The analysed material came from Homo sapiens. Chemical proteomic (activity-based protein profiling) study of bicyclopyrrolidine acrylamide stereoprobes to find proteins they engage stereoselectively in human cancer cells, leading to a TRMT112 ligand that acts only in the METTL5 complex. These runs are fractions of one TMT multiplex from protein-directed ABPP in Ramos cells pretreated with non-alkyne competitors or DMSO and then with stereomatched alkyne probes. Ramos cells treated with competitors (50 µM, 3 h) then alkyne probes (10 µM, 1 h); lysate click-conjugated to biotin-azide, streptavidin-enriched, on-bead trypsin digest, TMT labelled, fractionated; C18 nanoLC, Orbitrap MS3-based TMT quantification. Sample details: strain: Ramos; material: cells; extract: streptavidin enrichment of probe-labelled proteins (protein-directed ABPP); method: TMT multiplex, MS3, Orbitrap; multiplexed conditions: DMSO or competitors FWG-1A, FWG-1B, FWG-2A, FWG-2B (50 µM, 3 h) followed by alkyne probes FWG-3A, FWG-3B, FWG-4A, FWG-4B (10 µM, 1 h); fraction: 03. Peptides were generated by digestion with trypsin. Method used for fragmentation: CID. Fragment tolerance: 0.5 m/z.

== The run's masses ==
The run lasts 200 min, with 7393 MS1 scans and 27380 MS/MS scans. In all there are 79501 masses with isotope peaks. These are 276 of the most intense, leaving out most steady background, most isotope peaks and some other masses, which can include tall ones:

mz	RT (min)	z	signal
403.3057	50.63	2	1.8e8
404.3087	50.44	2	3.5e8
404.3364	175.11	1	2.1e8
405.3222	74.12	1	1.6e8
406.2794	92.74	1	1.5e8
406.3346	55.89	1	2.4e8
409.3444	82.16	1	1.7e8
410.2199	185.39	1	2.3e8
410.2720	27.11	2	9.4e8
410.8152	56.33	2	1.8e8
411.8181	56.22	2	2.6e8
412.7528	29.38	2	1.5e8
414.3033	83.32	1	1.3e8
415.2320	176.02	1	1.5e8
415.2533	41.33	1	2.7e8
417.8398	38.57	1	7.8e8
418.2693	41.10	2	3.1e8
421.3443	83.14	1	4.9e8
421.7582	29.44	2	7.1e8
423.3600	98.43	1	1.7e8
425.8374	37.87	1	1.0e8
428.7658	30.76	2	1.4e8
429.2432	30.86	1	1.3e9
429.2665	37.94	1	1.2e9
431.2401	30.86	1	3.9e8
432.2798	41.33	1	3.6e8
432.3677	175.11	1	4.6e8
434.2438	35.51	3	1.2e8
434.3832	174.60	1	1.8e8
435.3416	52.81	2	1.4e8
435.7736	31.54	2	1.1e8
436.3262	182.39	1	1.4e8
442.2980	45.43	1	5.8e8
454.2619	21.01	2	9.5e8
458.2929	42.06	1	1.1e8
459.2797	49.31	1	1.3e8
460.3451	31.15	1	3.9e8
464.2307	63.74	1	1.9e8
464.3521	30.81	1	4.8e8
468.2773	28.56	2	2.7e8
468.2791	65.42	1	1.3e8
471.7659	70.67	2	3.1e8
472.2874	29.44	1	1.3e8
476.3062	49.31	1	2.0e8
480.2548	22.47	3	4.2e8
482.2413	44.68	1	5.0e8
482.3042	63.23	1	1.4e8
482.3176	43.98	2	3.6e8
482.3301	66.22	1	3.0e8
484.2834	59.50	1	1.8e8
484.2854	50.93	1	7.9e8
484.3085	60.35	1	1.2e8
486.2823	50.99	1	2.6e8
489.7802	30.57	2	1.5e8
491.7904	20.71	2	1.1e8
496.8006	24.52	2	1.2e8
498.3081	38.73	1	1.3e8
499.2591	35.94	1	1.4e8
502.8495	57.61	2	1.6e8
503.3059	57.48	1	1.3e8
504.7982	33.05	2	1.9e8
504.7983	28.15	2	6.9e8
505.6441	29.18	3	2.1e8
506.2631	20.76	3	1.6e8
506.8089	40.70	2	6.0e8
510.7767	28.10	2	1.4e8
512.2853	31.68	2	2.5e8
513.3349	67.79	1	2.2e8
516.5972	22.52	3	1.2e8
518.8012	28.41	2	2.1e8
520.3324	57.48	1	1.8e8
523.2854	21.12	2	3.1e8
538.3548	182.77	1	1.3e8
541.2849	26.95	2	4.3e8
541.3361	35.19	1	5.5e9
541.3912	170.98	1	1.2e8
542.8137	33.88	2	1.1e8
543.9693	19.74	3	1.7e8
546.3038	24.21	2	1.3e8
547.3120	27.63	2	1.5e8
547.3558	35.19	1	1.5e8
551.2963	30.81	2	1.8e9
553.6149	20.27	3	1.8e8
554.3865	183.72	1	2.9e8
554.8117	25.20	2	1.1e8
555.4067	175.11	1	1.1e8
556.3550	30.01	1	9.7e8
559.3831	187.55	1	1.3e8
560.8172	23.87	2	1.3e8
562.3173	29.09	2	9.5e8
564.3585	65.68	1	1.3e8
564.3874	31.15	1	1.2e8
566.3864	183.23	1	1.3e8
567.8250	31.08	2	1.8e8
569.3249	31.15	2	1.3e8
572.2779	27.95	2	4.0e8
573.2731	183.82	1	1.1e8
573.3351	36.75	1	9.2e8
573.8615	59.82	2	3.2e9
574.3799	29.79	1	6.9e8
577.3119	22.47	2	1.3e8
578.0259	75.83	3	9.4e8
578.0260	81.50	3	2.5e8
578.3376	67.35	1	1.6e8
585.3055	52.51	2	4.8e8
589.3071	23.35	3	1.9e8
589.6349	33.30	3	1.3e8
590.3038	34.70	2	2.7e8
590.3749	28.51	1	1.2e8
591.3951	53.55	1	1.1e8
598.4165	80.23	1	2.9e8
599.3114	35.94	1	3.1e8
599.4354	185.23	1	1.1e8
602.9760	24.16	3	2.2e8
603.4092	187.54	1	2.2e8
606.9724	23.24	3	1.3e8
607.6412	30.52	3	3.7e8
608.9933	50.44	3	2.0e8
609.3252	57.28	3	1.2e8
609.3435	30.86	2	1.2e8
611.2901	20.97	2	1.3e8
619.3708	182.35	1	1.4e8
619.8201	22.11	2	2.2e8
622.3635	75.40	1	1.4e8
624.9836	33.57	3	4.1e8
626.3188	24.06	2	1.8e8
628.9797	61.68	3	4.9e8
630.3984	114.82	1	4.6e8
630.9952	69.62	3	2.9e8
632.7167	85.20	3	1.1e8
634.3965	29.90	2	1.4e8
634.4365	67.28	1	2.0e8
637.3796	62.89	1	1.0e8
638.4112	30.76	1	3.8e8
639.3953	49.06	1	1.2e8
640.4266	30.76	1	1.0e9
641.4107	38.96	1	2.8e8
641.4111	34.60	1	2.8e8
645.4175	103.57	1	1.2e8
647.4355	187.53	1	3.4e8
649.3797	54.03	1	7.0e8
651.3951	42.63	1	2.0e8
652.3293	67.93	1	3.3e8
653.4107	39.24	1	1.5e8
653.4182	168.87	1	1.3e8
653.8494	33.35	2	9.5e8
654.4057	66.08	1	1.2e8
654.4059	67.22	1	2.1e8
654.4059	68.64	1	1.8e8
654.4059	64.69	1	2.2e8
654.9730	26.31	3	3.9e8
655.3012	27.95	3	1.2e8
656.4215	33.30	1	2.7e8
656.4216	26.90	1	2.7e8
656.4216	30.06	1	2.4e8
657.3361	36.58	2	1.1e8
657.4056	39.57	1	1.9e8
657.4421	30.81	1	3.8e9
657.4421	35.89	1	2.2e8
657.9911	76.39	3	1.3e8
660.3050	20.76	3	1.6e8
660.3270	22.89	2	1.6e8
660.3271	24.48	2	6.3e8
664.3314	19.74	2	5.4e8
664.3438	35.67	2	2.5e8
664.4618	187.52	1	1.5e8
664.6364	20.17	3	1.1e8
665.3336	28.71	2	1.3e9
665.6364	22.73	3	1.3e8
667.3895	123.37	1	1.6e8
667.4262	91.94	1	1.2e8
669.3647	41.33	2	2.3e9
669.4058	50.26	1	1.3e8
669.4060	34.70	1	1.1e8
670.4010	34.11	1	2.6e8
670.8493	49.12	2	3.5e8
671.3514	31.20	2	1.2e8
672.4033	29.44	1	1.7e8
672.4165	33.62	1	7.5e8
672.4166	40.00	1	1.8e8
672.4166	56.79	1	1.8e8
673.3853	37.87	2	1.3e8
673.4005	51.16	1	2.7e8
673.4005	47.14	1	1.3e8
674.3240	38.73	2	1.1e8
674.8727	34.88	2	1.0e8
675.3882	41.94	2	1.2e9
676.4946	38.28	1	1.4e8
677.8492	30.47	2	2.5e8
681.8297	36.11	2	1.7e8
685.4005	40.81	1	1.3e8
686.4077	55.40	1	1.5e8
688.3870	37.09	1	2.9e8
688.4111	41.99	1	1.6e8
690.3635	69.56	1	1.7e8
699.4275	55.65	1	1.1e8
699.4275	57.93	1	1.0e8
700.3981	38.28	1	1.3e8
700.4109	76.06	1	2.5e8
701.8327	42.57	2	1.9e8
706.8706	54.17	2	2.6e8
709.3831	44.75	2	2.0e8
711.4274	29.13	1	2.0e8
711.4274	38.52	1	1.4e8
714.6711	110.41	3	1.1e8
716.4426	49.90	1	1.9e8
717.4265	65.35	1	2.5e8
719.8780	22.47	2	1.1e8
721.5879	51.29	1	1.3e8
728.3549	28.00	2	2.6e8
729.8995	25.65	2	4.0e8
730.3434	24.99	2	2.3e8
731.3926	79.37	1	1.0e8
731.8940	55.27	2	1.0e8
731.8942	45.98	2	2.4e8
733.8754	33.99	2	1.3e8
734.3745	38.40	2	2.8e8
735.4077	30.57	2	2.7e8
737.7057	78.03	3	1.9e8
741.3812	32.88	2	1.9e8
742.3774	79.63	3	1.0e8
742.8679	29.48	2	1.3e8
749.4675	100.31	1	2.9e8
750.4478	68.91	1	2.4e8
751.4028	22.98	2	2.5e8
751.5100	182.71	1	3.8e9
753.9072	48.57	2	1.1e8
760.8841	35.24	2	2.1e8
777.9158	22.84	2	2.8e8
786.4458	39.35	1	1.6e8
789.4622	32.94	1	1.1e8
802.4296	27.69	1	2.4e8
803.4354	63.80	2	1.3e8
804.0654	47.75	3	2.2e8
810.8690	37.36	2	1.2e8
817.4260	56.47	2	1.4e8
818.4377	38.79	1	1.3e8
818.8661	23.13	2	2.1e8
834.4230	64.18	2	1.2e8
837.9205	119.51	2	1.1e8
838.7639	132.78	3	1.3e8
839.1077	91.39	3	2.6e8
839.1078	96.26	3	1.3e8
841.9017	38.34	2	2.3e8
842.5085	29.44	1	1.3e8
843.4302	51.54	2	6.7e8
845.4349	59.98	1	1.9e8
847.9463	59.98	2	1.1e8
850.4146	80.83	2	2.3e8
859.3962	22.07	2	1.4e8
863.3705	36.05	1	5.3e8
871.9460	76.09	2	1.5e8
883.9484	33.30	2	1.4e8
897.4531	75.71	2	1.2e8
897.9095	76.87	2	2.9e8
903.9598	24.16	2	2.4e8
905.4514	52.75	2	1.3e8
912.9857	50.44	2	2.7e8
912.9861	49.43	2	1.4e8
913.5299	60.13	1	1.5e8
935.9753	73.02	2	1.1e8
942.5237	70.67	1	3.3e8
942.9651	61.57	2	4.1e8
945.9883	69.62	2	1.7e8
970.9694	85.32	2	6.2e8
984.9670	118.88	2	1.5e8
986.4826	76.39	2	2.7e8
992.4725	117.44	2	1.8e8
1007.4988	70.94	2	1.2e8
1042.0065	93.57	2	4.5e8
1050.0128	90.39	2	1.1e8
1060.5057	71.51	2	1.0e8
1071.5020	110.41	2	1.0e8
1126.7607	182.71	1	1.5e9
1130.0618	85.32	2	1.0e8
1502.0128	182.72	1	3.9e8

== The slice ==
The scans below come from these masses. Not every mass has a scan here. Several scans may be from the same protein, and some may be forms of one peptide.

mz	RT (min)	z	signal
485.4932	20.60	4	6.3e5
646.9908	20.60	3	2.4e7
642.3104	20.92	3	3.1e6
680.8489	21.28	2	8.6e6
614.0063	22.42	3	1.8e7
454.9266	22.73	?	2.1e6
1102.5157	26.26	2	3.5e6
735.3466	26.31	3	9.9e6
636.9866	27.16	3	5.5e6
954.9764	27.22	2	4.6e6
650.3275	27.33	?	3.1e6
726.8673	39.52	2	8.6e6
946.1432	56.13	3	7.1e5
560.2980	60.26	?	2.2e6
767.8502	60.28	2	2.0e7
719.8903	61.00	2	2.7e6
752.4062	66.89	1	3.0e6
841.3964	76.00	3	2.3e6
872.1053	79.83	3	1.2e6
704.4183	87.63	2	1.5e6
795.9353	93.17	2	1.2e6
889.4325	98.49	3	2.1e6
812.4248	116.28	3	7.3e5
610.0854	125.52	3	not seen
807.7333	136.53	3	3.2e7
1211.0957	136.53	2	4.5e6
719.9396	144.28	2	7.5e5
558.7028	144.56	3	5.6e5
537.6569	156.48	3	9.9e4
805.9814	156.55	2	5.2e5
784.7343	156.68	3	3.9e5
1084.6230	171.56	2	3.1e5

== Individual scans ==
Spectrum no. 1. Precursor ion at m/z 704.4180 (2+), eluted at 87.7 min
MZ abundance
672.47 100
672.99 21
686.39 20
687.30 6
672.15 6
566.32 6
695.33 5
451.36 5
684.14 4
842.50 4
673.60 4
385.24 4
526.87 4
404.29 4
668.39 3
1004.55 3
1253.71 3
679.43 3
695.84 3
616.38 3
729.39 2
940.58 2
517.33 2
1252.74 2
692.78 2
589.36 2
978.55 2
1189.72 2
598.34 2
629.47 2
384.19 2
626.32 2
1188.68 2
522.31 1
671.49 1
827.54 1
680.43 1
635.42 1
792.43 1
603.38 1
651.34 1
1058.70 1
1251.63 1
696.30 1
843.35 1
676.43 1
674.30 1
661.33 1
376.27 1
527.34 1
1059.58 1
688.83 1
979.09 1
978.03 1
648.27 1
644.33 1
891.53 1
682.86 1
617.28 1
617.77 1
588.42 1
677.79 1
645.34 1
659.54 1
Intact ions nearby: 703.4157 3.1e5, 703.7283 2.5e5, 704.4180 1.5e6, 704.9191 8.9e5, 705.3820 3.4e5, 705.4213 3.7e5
Ion assignments: 1004.55 -> y9, 404.29 -> b1 +[TMTpro]-V, 517.33 -> b2 +L, 616.38 -> b3 +V, 695.33 -> p-18^2, 617.28 -> b3+i
Top hit: [TMTpro]-VLVM[Oxidation]LAAQSR
Chance of being right: 90%
Alternatives: none

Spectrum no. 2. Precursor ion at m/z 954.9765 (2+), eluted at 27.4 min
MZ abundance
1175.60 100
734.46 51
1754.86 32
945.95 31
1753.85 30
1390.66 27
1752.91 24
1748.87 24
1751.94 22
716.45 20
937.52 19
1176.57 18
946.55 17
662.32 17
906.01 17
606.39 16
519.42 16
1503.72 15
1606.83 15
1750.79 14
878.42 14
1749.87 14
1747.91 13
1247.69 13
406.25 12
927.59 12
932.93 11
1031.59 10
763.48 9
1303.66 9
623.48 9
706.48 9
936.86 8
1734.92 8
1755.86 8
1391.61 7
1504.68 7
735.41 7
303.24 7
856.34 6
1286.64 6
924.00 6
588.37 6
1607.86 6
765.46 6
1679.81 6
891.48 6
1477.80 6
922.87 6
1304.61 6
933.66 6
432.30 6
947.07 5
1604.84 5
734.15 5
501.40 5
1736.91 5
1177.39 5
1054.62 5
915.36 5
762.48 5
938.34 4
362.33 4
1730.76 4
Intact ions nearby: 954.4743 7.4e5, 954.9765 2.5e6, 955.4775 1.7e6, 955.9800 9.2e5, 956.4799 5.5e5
Ion assignments: 303.24 -> y2 +QR, 432.30 -> y3 +E, 662.32 -> y5 +TE, 878.42 -> y7 +SE, 1175.60 -> y10 +PEA, 1303.66 -> y11 +Q, 1390.66 -> y12 +S, 1503.72 -> y13 +L, 406.25 -> b1 +[TMTpro]-T, 519.42 -> b2 +L, 606.39 -> b3 +S, 734.46 -> b4 +Q, 1031.59 -> b7 +PEA, 1247.69 -> b9 +SE, 1477.80 -> b11 +TE, 1606.83 -> b12 +E, 1734.92 -> b13 +Q, 1286.64 -> y11-17, 501.40 -> b2-18, 588.37 -> b3-18, 716.45 -> b4-18, 706.48 -> a4, 945.95 -> p-18^2, 735.41 -> b4+i, 1176.57 -> y10+i, 1304.61 -> y11+i, 1391.61 -> y12+i, 1504.68 -> y13+i, 1607.86 -> b12+i
Top hit: [TMTpro]-TLSQPEASETEEQR
Chance of being right: 99%
Alternatives: none

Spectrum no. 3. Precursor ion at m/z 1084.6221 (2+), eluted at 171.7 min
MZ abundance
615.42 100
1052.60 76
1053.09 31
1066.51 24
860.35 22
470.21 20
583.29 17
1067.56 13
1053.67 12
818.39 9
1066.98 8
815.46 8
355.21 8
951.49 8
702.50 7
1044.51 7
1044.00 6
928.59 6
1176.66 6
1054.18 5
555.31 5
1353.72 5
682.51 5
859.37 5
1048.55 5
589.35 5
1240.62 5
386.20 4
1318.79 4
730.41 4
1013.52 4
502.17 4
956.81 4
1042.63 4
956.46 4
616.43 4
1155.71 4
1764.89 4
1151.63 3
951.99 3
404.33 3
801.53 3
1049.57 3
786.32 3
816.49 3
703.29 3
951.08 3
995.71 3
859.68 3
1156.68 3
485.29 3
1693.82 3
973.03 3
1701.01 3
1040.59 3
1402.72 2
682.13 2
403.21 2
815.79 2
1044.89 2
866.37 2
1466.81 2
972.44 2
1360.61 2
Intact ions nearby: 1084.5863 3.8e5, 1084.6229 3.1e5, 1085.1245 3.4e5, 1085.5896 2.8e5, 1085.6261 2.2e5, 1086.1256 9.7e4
Ion assignments: 1013.52 -> y9, 1240.62 -> y11 +NL, 1353.72 -> y12 +I, 1466.81 -> y13 +L, 1693.82 -> y15 +NI, 1764.89 -> y16 +A, 404.33 -> b1 +[TMTpro]-V, 589.35 -> b3 +AN, 702.50 -> b4 +I, 815.46 -> b5 +L, 928.59 -> b6 +I, 1042.63 -> b7 +N, 1155.71 -> b8 +L, 1318.79 -> b9 +Y, 1156.68 -> b8+i
Top hit: [TMTpro]-VANILINLYGM[Oxidation]TAVLSR
Chance of being right: 90%
Alternatives: none

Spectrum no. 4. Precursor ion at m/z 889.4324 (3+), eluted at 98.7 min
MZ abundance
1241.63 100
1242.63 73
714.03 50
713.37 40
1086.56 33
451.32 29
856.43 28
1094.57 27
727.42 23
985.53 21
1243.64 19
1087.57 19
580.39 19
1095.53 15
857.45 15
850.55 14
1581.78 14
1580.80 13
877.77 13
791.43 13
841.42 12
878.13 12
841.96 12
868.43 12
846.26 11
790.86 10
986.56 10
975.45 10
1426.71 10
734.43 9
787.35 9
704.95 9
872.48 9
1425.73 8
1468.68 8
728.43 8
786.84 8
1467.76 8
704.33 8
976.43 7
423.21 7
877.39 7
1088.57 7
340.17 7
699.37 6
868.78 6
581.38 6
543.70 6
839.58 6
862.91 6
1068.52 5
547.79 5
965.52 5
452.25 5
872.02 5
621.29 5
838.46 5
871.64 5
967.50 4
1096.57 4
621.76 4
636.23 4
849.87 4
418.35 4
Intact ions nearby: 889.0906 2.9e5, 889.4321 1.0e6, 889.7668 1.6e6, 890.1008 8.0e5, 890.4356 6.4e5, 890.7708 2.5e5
Ion assignments: 451.32 -> y1 +K[TMTpro], 580.39 -> y2 +E, 727.42 -> y3 +M[Oxidation], 856.43 -> y4 +E, 985.53 -> y5 +E, 1086.56 -> y6 +T, 543.70 -> y6^2, 1425.73 -> y9 +PEI, 713.37 -> y9^2, 787.35 -> y10^2 +F, 418.35 -> b1 +[TMTpro]-L, 850.55 -> b5, 965.52 -> b6 +D, 1094.57 -> b7 +E, 1241.63 -> b8 +F, 621.29 -> b8^2, 1467.76 -> b10 +PE, 734.43 -> b10^2, 1580.80 -> b11 +I, 790.86 -> b11^2, 841.42 -> b12^2 +T, 838.46 -> y4-18, 967.50 -> y5-18, 1068.52 -> y6-18, 452.25 -> y1+i, 581.38 -> y2+i, 728.43 -> y3+i, 857.45 -> y4+i, 986.56 -> y5+i, 1087.57 -> y6+i, 1095.53 -> b7+i, 1242.63 -> b8+i, 1468.68 -> b10+i, 1581.78 -> b11+i
Top hit: [TMTpro]-LTDSEDEFPEITEEM[Oxidation]EK[TMTpro]
Chance of being right: 99%
Alternatives: none

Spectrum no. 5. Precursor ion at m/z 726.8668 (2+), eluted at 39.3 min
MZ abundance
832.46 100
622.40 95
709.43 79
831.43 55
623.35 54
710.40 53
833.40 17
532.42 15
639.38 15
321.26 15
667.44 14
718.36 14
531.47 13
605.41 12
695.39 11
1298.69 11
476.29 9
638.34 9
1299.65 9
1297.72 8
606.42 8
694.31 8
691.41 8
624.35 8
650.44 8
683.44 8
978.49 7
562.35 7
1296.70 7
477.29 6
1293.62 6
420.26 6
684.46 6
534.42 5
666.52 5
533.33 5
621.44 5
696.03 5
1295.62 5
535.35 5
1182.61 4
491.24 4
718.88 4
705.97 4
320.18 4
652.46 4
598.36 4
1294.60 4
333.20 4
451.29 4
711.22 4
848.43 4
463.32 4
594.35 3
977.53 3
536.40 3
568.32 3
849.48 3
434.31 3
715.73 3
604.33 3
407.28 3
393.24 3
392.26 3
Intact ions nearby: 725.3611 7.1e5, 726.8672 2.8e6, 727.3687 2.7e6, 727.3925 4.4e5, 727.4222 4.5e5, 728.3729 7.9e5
Ion assignments: 476.29 -> y4, 605.41 -> y5 +E, 831.43 -> y7 +PE, 622.40 -> b3 +[TMTpro]-TTD, 848.43 -> b5 +PE, 977.53 -> b6 +E, 604.33 -> b3-18, 594.35 -> a3, 691.41 -> a4
Top hit: [TMTpro]-TTDPEEGFPR
Chance of being right: 85%
Alternatives: none

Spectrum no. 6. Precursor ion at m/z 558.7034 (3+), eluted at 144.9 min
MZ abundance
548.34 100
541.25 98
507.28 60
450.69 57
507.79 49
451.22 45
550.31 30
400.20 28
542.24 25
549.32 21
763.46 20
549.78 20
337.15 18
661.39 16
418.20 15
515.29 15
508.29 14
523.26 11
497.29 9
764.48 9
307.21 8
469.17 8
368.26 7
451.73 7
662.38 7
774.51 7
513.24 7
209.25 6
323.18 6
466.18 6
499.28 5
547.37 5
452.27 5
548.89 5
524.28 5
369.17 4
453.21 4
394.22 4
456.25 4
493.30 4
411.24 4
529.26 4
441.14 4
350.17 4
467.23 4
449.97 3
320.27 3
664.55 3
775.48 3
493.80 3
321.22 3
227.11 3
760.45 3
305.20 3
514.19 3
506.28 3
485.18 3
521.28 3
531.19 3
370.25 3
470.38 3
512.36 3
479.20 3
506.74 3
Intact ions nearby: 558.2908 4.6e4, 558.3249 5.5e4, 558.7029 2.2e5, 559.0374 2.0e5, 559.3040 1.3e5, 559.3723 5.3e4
Ion assignments: 451.22 -> y1 +K[TMTpro], 548.34 -> y2 +P, 661.39 -> y3 +L, 774.51 -> y4 +L, 456.25 -> y5^2 +H, 418.20 -> b1 +[TMTpro]-L, 763.46 -> b4 +FVV, 450.69 -> b5^2 +H, 507.28 -> b6^2 +L, 662.38 -> y3+i, 764.48 -> b4+i, 775.48 -> y4+i
Top hit: [TMTpro]-LFVVHLLPK[TMTpro]
Chance of being right: 99%
Alternatives: none

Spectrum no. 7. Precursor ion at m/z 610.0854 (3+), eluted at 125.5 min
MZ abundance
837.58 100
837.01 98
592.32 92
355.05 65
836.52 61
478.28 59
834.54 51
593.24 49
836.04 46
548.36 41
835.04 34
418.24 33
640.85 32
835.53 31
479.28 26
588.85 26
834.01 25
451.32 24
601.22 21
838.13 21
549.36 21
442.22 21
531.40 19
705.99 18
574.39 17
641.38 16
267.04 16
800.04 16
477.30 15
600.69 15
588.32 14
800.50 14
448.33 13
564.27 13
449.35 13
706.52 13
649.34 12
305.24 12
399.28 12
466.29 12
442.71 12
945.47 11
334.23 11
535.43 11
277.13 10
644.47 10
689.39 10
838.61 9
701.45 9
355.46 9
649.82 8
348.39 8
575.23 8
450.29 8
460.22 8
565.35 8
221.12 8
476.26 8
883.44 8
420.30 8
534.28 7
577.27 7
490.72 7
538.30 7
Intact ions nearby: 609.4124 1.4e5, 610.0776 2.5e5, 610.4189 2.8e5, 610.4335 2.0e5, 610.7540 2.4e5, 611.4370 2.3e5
Ion assignments: 451.32 -> y1 +K[TMTpro], 883.44 -> y2 +K[TMTpro], 649.34 -> y6^2, 705.99 -> y7^2 +I, 418.24 -> b1 +[TMTpro]-L, 531.40 -> b2 +I, 644.47 -> b3 +L, 945.47 -> b6 +STL, 689.39 -> b7^2 +K[TMTpro]
Top hit: [TMTpro]-LILSTLK[TMTpro]K[TMTpro]
Chance of being right: 80%
Alternatives: [TMTpro]-LIISTLK[TMTpro]K[TMTpro] - 10%
I/L variants: identical fragment masses.

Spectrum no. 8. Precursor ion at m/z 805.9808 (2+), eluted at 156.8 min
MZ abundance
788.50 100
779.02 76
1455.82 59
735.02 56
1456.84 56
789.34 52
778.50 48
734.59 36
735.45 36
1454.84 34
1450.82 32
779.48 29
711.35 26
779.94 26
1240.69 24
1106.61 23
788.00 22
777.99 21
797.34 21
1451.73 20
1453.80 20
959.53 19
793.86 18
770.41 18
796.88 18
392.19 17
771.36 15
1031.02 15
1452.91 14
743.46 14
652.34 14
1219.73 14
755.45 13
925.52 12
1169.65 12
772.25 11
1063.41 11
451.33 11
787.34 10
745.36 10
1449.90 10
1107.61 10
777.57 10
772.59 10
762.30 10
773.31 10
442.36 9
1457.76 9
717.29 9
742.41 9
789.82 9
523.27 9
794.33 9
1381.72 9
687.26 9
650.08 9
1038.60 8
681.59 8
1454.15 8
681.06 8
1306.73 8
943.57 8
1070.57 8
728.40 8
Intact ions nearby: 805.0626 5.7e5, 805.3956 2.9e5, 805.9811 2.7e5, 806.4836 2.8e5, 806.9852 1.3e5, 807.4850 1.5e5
Ion assignments: 442.36 -> y4, 755.45 -> y7 +SIL, 959.53 -> y9 +FG, 1106.61 -> y10 +F, 1219.73 -> y11 +L, 392.19 -> b1 +[TMTpro]-S, 652.34 -> b3 +LF, 943.57 -> b6 +FGS, 1169.65 -> b8 +IL, 1240.69 -> b9 +A, 925.52 -> b6-18, 1038.60 -> b7-18, 796.88 -> p-18^2, 1107.61 -> y10+i
Top hit: [TMTpro]-SLFFGSILAPVR
Chance of being right: 90%
Alternatives: none

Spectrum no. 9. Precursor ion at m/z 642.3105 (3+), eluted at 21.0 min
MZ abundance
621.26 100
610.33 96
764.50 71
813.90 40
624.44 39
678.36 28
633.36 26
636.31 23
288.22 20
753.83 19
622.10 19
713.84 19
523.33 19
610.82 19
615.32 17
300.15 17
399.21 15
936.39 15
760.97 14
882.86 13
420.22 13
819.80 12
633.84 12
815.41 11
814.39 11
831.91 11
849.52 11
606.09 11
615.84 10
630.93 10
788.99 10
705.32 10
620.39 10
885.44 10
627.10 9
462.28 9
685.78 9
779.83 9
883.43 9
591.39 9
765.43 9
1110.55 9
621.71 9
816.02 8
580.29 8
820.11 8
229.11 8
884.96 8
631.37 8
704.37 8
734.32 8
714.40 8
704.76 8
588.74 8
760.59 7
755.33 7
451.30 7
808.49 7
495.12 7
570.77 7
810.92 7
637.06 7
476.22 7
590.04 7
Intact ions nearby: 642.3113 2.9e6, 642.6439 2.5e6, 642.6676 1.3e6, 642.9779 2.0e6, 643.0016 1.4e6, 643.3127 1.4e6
Ion assignments: 462.28 -> y4, 591.39 -> y5 +E, 678.36 -> y6 +S, 815.41 -> y7 +H, 495.12 -> y9^2 +SS, 621.26 -> b3 +[TMTpro]-SDN, 734.32 -> b4 +L, 936.39 -> b6 +SD, 1110.55 -> b8 +SS, 624.44 -> b9^2 +H, 788.99 -> b12^2 +SEI, 615.32 -> b9-18^2, 779.83 -> b12-18^2, 636.31 -> p-18^3
Top hit: [TMTpro]-SDNLSDSSHSEISSR
Chance of being right: 99%
Alternatives: none

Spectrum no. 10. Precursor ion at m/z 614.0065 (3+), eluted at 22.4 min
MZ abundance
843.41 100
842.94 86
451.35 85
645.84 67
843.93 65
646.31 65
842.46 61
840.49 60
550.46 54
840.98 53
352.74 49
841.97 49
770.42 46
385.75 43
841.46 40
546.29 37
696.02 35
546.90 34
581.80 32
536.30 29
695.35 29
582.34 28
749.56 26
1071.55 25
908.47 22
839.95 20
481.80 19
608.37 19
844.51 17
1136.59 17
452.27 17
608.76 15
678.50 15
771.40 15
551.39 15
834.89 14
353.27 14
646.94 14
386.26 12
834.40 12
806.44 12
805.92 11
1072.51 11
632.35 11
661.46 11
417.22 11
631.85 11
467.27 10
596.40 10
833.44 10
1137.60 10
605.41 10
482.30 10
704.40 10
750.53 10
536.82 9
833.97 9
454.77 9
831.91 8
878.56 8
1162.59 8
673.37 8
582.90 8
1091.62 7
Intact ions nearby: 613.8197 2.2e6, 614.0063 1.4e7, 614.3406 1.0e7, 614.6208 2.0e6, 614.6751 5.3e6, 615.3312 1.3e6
Ion assignments: 451.35 -> y1 +K[TMTpro], 550.46 -> y2 +V, 678.50 -> y3 +Q, 749.56 -> y4 +A, 878.56 -> y5 +E, 1136.59 -> y7 +EE, 704.40 -> b3 +[TMTpro]-RQD, 352.74 -> b3^2, 833.44 -> b4 +E, 417.22 -> b4^2, 481.80 -> b5^2 +E, 1091.62 -> b6 +E, 546.29 -> b6^2, 1162.59 -> b7 +A, 581.80 -> b7^2, 645.84 -> b8^2 +Q, 695.35 -> b9^2 +V, 661.46 -> y3-17, 608.37 -> p-18^3, 452.27 -> y1+i, 551.39 -> y2+i, 750.53 -> y4+i, 1137.60 -> y7+i
Top hit: [TMTpro]-RQDEEEAQVK[TMTpro]
Chance of being right: 99%
Alternatives: none

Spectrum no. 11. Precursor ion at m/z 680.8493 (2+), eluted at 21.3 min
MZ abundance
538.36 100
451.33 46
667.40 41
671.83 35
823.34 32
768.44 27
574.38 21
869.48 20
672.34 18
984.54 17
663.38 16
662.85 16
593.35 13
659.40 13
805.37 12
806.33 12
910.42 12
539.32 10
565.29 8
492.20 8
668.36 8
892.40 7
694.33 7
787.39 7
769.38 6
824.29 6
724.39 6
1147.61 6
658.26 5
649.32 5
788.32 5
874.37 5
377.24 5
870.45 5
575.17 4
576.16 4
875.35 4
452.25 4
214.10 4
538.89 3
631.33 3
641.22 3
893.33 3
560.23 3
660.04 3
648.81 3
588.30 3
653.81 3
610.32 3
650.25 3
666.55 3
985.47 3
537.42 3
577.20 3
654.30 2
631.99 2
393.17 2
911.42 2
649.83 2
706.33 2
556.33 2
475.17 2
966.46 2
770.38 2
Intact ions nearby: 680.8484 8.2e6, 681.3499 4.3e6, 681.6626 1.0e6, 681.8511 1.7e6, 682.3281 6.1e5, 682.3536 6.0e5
Ion assignments: none made
Top hit: unassigned

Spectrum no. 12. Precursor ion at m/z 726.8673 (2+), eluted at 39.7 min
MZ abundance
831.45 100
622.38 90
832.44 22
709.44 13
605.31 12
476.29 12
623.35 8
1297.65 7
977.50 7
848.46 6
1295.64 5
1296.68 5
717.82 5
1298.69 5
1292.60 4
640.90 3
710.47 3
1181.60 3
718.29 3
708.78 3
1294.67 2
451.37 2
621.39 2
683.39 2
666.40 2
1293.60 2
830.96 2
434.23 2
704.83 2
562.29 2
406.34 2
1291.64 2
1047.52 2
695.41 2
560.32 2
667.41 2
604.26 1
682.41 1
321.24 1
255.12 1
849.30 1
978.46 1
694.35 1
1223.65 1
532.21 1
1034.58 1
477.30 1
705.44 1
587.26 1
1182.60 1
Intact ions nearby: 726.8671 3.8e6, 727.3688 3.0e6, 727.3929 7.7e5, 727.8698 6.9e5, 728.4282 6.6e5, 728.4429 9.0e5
Same precursor as scan 5 and at about the same time. Recurring here: that scan's b3, b5, b6, y4, y5 and y7.
Ion assignments: 476.29 -> y4, 605.31 -> y5 +E, 831.45 -> y7 +PE, 622.38 -> b3 +[TMTpro]-TTD, 848.46 -> b5 +PE, 977.50 -> b6 +E, 1181.60 -> b8 +GF, 717.82 -> p-18^2, 477.30 -> y4+i, 623.35 -> b3+i, 832.44 -> y7+i, 849.30 -> b5+i, 978.46 -> b6+i, 1182.60 -> b8+i
Top hit: [TMTpro]-TTDPEEGFPR
Chance of being right: 99%
Alternatives: none

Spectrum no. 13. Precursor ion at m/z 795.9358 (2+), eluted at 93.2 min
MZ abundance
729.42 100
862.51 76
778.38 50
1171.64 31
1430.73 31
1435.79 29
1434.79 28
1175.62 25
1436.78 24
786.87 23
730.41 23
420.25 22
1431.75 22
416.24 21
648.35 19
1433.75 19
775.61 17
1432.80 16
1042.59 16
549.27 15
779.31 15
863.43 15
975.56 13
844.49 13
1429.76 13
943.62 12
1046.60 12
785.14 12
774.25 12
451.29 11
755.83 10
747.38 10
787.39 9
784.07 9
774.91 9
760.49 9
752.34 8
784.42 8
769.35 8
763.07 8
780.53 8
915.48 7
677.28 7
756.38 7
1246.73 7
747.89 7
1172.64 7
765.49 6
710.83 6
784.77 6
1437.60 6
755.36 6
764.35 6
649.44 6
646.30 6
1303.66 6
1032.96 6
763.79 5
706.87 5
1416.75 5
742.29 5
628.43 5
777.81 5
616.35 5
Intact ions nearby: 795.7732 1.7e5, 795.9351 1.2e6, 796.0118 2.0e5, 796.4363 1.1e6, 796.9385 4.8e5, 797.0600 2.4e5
Ion assignments: none made
Top hit: no confident match

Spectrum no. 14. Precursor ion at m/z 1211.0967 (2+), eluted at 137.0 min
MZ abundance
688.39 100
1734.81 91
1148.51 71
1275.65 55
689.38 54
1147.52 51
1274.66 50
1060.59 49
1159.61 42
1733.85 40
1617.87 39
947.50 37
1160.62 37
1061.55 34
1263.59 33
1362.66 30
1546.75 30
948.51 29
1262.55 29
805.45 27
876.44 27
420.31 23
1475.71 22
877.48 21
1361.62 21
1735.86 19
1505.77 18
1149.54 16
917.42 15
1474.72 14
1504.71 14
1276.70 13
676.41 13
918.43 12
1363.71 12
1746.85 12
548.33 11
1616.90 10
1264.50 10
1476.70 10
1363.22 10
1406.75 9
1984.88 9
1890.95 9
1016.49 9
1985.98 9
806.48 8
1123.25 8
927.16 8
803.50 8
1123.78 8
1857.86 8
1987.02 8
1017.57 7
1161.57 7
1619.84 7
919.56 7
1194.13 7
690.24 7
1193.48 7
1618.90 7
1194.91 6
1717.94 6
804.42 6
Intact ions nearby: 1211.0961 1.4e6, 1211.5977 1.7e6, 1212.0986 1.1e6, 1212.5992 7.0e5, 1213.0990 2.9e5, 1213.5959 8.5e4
Ion assignments: 688.39 -> y6, 803.50 -> y7 +D, 917.42 -> y8 +N, 1016.49 -> y9 +V, 1147.52 -> y10 +M, 1262.55 -> y11 +D, 1361.62 -> y12 +V, 1474.72 -> y13 +L, 1616.90 -> y15 +AA, 420.31 -> b1 +[TMTpro]-D, 548.33 -> b2 +Q, 676.41 -> b3 +Q, 805.45 -> b4 +E, 876.44 -> b5 +A, 947.50 -> b6 +A, 1060.59 -> b7 +L, 1159.61 -> b8 +V, 1274.66 -> b9 +D, 1504.71 -> b11 +MV, 1733.85 -> b13 +ND, 1984.88 -> y18-17, 689.38 -> y6+i, 806.48 -> b4+i, 948.51 -> b6+i, 1061.55 -> b7+i, 1160.62 -> b8+i, 1985.98 -> y18-17+i
Top hit: [TMTpro]-DQQEAALVDMVNDGVEDLR
Chance of being right: 99%
Alternatives: none

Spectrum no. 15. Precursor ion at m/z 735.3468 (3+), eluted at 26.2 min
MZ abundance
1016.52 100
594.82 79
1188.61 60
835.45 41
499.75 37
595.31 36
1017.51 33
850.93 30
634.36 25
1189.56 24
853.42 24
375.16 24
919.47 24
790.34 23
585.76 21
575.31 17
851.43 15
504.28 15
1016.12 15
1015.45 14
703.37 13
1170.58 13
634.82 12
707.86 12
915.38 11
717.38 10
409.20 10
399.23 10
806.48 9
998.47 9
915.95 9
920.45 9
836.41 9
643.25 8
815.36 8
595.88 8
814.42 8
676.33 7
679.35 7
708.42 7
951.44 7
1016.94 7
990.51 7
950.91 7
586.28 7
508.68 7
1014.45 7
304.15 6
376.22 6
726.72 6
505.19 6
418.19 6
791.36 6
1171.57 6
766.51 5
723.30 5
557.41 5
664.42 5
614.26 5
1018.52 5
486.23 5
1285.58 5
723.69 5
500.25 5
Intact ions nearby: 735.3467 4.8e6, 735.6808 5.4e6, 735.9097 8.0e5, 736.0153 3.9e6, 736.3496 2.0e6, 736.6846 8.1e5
Ion assignments: 304.15 -> y2 +ER, 375.16 -> y3 +A, 504.28 -> y4 +E, 575.31 -> y5 +A, 703.37 -> y6 +Q, 790.34 -> y7 +S, 919.47 -> y8 +E, 990.51 -> y9 +A, 1188.61 -> y11 +PT, 594.82 -> y11^2, 676.33 -> y12^2 +Y, 679.35 -> b4, 766.51 -> b5 +S, 853.42 -> b6 +S, 1016.52 -> b7 +Y, 1285.58 -> b10 +PTA, 643.25 -> b10^2, 707.86 -> b11^2 +E, 815.36 -> b13^2 +SQ, 850.93 -> b14^2 +A, 950.91 -> b16^2 +EA, 1015.45 -> b17^2 +E, 486.23 -> y4-18, 1170.58 -> y11-18, 585.76 -> y11-18^2, 835.45 -> b6-18, 998.47 -> b7-18, 634.36 -> b10-18^2, 806.48 -> b13-18^2, 915.38 -> b15^2 or y17^2, 505.19 -> y4+i, 791.36 -> y7+i, 836.41 -> b6-18+i, 920.45 -> y8+i, 1189.56 -> y11+i
Top hit: [TMTpro]-ASSESSYPTAESQAEAER
Chance of being right: 99%
Alternatives: none

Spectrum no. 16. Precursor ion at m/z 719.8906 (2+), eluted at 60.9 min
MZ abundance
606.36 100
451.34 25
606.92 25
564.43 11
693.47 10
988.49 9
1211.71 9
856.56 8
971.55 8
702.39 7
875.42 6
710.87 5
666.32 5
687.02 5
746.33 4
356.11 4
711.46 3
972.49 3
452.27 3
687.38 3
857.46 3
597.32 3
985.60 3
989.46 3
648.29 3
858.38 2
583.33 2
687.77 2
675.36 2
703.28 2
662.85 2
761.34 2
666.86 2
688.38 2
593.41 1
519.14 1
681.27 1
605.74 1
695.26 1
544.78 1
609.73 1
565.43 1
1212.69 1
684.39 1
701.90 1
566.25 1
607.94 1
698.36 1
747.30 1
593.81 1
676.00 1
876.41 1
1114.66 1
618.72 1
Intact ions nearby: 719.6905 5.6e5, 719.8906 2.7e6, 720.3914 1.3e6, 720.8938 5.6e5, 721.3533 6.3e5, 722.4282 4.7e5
Ion assignments: 451.34 -> y1 +K[TMTpro], 564.43 -> y2 +L, 693.47 -> y3 +E, 856.56 -> y4 +Y, 985.60 -> y5 +E, 1211.71 -> y7 +PE, 606.36 -> y7^2, 662.85 -> y8^2 +L, 583.33 -> b5, 746.33 -> b6 +Y, 875.42 -> b7 +E, 988.49 -> b8 +L, 675.36 -> y3-18, 597.32 -> y7-18^2, 971.55 -> b8-17, 710.87 -> p-18^2, 452.27 -> y1+i, 747.30 -> b6+i, 876.41 -> b7+i, 972.49 -> b8-17+i, 989.46 -> b8+i, 1212.69 -> y7+i
Top hit: NLPEEYELK[TMTpro]
Chance of being right: 99%
Alternatives: none

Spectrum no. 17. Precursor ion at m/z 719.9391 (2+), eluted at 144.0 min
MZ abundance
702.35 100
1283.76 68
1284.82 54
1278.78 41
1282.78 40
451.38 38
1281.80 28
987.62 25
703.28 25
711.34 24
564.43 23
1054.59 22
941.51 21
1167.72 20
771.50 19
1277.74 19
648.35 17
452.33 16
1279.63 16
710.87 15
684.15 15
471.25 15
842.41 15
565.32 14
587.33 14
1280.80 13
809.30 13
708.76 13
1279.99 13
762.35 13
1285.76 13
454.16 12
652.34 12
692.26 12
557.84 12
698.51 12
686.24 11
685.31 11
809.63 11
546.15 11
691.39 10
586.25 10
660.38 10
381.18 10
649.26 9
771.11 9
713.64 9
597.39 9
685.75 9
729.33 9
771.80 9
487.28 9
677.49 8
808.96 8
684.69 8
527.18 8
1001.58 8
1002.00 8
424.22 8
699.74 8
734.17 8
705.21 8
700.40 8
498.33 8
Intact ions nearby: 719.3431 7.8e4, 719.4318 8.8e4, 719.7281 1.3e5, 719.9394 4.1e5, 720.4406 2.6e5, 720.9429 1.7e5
Ion assignments: 498.33 -> y4, 987.62 -> y8, 452.33 -> b1 +[TMTpro]-F, 729.33 -> b3 +YN, 842.41 -> b4 +L, 941.51 -> b5 +V, 1054.59 -> b6 +L, 1167.72 -> b7 +L, 424.22 -> a1, 587.33 -> a2, 597.39 -> y5 or b2-18, 710.87 -> p-18^2
Top hit: [TMTpro]-FYNLVLLPR
Chance of being right: 90%
Alternatives: none

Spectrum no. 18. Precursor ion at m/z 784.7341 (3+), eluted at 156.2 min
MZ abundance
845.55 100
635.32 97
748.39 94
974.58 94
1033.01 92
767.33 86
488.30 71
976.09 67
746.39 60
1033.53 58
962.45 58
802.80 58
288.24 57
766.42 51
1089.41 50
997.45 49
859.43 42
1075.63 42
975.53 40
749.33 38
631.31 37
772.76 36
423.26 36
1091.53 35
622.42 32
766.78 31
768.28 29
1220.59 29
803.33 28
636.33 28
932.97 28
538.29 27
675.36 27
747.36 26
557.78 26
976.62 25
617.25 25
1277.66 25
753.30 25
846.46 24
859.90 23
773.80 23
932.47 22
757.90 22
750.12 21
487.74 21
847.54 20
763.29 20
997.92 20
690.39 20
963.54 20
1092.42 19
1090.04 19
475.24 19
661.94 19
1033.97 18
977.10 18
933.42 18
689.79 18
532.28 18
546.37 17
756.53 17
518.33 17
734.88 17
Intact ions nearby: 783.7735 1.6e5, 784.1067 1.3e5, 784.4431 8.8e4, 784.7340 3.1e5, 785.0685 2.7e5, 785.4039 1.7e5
Ion assignments: 288.24 -> y2 +LR, 488.30 -> y4 +EA, 635.32 -> y5 +M[Oxidation], 748.39 -> y6 +I, 962.45 -> y8 +DV, 1091.53 -> y9 +E, 1220.59 -> y10 +E, 1277.66 -> y11 +G, 689.79 -> y12^2 +T, 475.24 -> b2 +[TMTpro]-AV, 546.37 -> b3 +A, 675.36 -> b4 +E, 746.39 -> b5 +A, 845.55 -> b6 +V, 974.58 -> b7 +E, 1075.63 -> b8 +T, 631.31 -> b10^2 +GE, 753.30 -> b12^2 +ED, 802.80 -> b13^2 +V, 859.43 -> b14^2 +I, 932.97 -> b15^2 +M[Oxidation], 997.45 -> b16^2 +E, 1033.01 -> b17^2 +A, 1089.41 -> b18^2 +L, 617.25 -> y5-18, 557.78 -> b9-18^2, 622.42 -> b10-18^2, 518.33 -> a3, 636.33 -> y5+i, 747.36 -> b5+i, 749.33 -> y6+i, 846.46 -> b6+i, 963.54 -> y8+i, 975.53 -> b7+i, 1092.42 -> y9+i
Top hit: [TMTpro]-AVAEAVETGEEDVIM[Oxidation]EALR
Chance of being right: 99%
Alternatives: none

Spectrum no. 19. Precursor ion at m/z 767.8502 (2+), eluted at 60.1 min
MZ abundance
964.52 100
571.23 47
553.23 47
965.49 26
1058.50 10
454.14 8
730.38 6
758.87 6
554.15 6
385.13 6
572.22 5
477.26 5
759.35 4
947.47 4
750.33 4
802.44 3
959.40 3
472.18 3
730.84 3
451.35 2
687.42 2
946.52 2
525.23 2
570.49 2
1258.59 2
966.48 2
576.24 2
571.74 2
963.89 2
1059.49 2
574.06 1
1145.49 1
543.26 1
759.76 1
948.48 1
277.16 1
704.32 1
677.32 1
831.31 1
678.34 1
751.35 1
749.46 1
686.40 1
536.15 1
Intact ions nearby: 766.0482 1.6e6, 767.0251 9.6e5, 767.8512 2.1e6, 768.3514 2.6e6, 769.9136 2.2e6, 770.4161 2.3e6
Ion assignments: none made
Top hit: unassigned

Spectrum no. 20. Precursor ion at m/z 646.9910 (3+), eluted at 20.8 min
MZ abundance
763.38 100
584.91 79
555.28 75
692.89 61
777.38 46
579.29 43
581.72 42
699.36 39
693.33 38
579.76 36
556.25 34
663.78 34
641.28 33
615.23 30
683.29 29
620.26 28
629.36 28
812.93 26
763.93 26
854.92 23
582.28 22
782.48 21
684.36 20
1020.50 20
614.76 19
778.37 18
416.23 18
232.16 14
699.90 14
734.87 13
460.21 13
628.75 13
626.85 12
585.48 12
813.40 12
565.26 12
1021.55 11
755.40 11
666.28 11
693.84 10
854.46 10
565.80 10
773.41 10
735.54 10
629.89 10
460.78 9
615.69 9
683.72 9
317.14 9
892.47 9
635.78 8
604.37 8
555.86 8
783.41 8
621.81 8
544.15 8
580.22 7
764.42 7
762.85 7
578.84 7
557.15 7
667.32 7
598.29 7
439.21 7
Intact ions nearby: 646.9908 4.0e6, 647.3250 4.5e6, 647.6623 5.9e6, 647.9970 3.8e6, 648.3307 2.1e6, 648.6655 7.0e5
Ion assignments: 232.16 -> y2 +GR, 555.28 -> y5 +PPE, 683.29 -> y6 +Q, 460.21 -> y8^2 +HV, 581.72 -> y11^2 +AGD, 777.38 -> b5, 1020.50 -> b8 +AGD, 579.29 -> b9^2 +H, 628.75 -> b10^2 +V, 692.89 -> b11^2 +Q, 854.92 -> b14^2 +PPE, 666.28 -> y6-17, 782.48 -> y7 or y15^2, 641.28 -> p-18^3, 778.37 -> b5+i, 1021.55 -> b8+i
Top hit: [TMTpro]-ASAQDAGDHVQPPEGR
Chance of being right: 90%
Alternatives: none

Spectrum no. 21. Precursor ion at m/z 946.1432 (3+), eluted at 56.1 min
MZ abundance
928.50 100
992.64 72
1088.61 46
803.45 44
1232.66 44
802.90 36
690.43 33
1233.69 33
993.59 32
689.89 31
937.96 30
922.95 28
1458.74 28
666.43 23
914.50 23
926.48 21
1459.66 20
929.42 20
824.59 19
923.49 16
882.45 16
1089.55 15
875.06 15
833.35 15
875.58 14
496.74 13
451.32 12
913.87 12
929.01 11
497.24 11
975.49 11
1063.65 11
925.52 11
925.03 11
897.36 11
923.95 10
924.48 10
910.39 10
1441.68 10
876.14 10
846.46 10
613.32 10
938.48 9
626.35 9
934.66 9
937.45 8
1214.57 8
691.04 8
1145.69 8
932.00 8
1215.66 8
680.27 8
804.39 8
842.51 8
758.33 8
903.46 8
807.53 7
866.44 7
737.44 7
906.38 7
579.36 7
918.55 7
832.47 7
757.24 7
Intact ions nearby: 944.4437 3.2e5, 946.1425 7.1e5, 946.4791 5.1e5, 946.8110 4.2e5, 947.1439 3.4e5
Ion assignments: 451.32 -> y1 +K[TMTpro], 579.36 -> y2 +Q, 666.43 -> y3 +S, 737.44 -> y4 +A, 824.59 -> y5 +S, 992.64 -> y7 +PA, 1063.65 -> y8 +A, 689.89 -> y11^2 +PM[Oxidation]A, 802.90 -> y13^2 +PE, 875.06 -> y15^2 +GS, 975.49 -> b6, 1088.61 -> b7 +I, 1145.69 -> b8 +G, 1232.66 -> b9 +S, 1458.74 -> b11 +PE, 922.95 -> b15^2, 807.53 -> y5-17, 1214.57 -> b9-18, 846.46 -> b5 or y14^2, 993.59 -> y7+i, 1089.55 -> b7+i, 1233.69 -> b9+i, 1459.66 -> b11+i
Top hit: [TMTpro]-GPEEEEIGSPEPM[Oxidation]AAPASASQK[TMTpro]
Chance of being right: 99%
Alternatives: none

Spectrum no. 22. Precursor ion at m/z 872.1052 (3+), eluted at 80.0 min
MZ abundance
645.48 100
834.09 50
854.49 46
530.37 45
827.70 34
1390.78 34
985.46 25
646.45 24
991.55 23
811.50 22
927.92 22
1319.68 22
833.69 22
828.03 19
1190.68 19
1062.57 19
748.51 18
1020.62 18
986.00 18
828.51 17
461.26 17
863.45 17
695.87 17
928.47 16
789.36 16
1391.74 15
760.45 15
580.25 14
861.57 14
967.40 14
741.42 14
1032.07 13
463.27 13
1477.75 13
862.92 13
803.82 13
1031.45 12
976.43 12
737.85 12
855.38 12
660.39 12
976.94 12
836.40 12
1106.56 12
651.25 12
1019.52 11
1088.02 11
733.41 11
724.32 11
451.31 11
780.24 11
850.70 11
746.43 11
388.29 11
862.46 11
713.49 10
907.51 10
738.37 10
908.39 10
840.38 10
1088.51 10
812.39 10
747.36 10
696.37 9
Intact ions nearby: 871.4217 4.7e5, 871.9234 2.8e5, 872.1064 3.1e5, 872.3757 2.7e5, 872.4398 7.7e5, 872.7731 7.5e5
Ion assignments: 645.48 -> y3 +PK[TMTpro]P, 760.45 -> y4 +D, 861.57 -> y5 +T, 733.41 -> b4, 991.55 -> b6 +EE, 1062.57 -> b7 +A, 1190.68 -> b8 +Q, 1319.68 -> b9 +E, 660.39 -> b9^2, 1390.78 -> b10 +A, 695.87 -> b10^2, 1477.75 -> b11 +S, 927.92 -> b14^2 +M[Oxidation]ET, 985.46 -> b15^2 +D, 530.37 -> y2-18, 976.43 -> b15-18^2, 646.45 -> y3+i, 1391.74 -> b10+i
Top hit: [TMTpro]-LSEVEEAQEASM[Oxidation]ETDPK[TMTpro]P
Chance of being right: 99%
Alternatives: none

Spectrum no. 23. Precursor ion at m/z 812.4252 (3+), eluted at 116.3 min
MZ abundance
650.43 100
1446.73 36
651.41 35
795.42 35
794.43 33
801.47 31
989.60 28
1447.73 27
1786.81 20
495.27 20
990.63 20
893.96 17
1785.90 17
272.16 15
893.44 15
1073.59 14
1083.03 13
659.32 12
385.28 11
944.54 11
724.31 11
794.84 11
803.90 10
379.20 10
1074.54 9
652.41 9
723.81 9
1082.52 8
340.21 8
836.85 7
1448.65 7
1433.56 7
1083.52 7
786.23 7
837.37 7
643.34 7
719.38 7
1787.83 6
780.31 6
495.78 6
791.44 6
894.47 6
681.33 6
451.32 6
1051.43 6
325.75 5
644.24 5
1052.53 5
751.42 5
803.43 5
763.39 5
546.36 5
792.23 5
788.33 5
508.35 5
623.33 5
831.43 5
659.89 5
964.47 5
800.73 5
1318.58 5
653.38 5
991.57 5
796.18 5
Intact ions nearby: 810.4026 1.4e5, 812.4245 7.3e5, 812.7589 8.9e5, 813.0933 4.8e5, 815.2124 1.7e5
Ion assignments: 272.16 -> y2 +PR, 385.28 -> y3 +I, 650.43 -> y6 +PPA, 325.75 -> y6^2, 989.60 -> y9 +PEL, 495.27 -> y9^2, 546.36 -> b3 +[TMTpro]-GPS, 831.43 -> b6 +IGD, 944.54 -> b7 +I, 1073.59 -> b8 +E, 1446.73 -> b11 +DEE, 724.31 -> b11^2, 836.85 -> b13^2 +PE, 1785.90 -> b14 +L, 893.44 -> b14^2, 1083.03 -> b18^2, 659.32 -> b10^2 or b4, 651.41 -> y6+i, 1074.54 -> b8+i, 1447.73 -> b11+i, 1786.81 -> b14+i
Top hit: [TMTpro]-GPSIGDIEDEEPELPPAIPR
Chance of being right: 99%
Alternatives: none

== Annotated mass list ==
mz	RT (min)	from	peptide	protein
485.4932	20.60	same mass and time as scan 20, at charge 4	[TMTpro]-ASAQDAGDHVQPPEGR	PINX1
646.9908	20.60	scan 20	[TMTpro]-ASAQDAGDHVQPPEGR	PINX1
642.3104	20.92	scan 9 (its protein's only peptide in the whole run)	[TMTpro]-SDNLSDSSHSEISSR	RAPGEF6 (rests on one peptide)
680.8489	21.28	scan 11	unknown	-
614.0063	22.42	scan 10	[TMTpro]-RQDEEEAQVK[TMTpro]	GLE1
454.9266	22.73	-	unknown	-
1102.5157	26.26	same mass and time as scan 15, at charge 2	[TMTpro]-ASSESSYPTAESQAEAER	GLE1
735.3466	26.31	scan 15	[TMTpro]-ASSESSYPTAESQAEAER	GLE1
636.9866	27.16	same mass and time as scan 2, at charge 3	[TMTpro]-TLSQPEASETEEQR	CEP72
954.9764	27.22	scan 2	[TMTpro]-TLSQPEASETEEQR	CEP72
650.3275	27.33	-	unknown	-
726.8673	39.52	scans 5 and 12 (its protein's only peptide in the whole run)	[TMTpro]-TTDPEEGFPR	NFATC1 (rests on one peptide)
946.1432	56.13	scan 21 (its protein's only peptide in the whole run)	[TMTpro]-GPEEEEIGSPEPM[Oxidation]AAPASASQK[TMTpro]	KIF22 (rests on one peptide)
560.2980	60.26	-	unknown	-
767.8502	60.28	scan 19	unknown	-
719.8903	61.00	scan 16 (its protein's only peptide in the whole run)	NLPEEYELK[TMTpro]	MSH6 (rests on one peptide)
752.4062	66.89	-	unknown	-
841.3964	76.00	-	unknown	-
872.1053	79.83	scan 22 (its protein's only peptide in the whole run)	[TMTpro]-LSEVEEAQEASM[Oxidation]ETDPK[TMTpro]P	THOC7 (rests on one peptide)
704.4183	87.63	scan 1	[TMTpro]-VLVM[Oxidation]LAAQSR	TBRG4
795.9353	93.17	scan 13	unknown	-
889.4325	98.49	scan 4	[TMTpro]-LTDSEDEFPEITEEM[Oxidation]EK[TMTpro]	SENP1
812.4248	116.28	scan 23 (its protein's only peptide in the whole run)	[TMTpro]-GPSIGDIEDEEPELPPAIPR	MAP4K1 (rests on one peptide)
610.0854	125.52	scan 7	[TMTpro]-LILSTLK[TMTpro]K[TMTpro] (I or L uncertain)	DNAAF5 (or a close relative)
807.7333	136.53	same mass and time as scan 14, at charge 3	[TMTpro]-DQQEAALVDMVNDGVEDLR	GSTP1
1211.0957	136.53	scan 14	[TMTpro]-DQQEAALVDMVNDGVEDLR	GSTP1
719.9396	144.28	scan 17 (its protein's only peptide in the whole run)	[TMTpro]-FYNLVLLPR	BYSL (rests on one peptide)
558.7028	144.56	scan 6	[TMTpro]-LFVVHLLPK[TMTpro]	CEP72
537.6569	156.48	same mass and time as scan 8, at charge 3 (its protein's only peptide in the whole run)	[TMTpro]-SLFFGSILAPVR	RAD9A (rests on one peptide)
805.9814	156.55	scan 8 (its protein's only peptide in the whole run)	[TMTpro]-SLFFGSILAPVR	RAD9A (rests on one peptide)
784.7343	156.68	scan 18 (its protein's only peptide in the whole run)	[TMTpro]-AVAEAVETGEEDVIM[Oxidation]EALR	RIC8A (rests on one peptide)
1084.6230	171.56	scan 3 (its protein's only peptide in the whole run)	[TMTpro]-VANILINLYGM[Oxidation]TAVLSR	ACAD9 (rests on one peptide)

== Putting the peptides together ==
- Scans 2 and 6: 2 peptides of Centrosomal protein of 72 kDa (CEP72, Q9P209). These scans cover residues 122-130 and 380-393 of its 647 residues.
- Scans 10 and 15: 2 peptides of mRNA export factor GLE1 (GLE1, Q53GS7). These scans cover residues 296-313 and 338-347 of its 698 residues.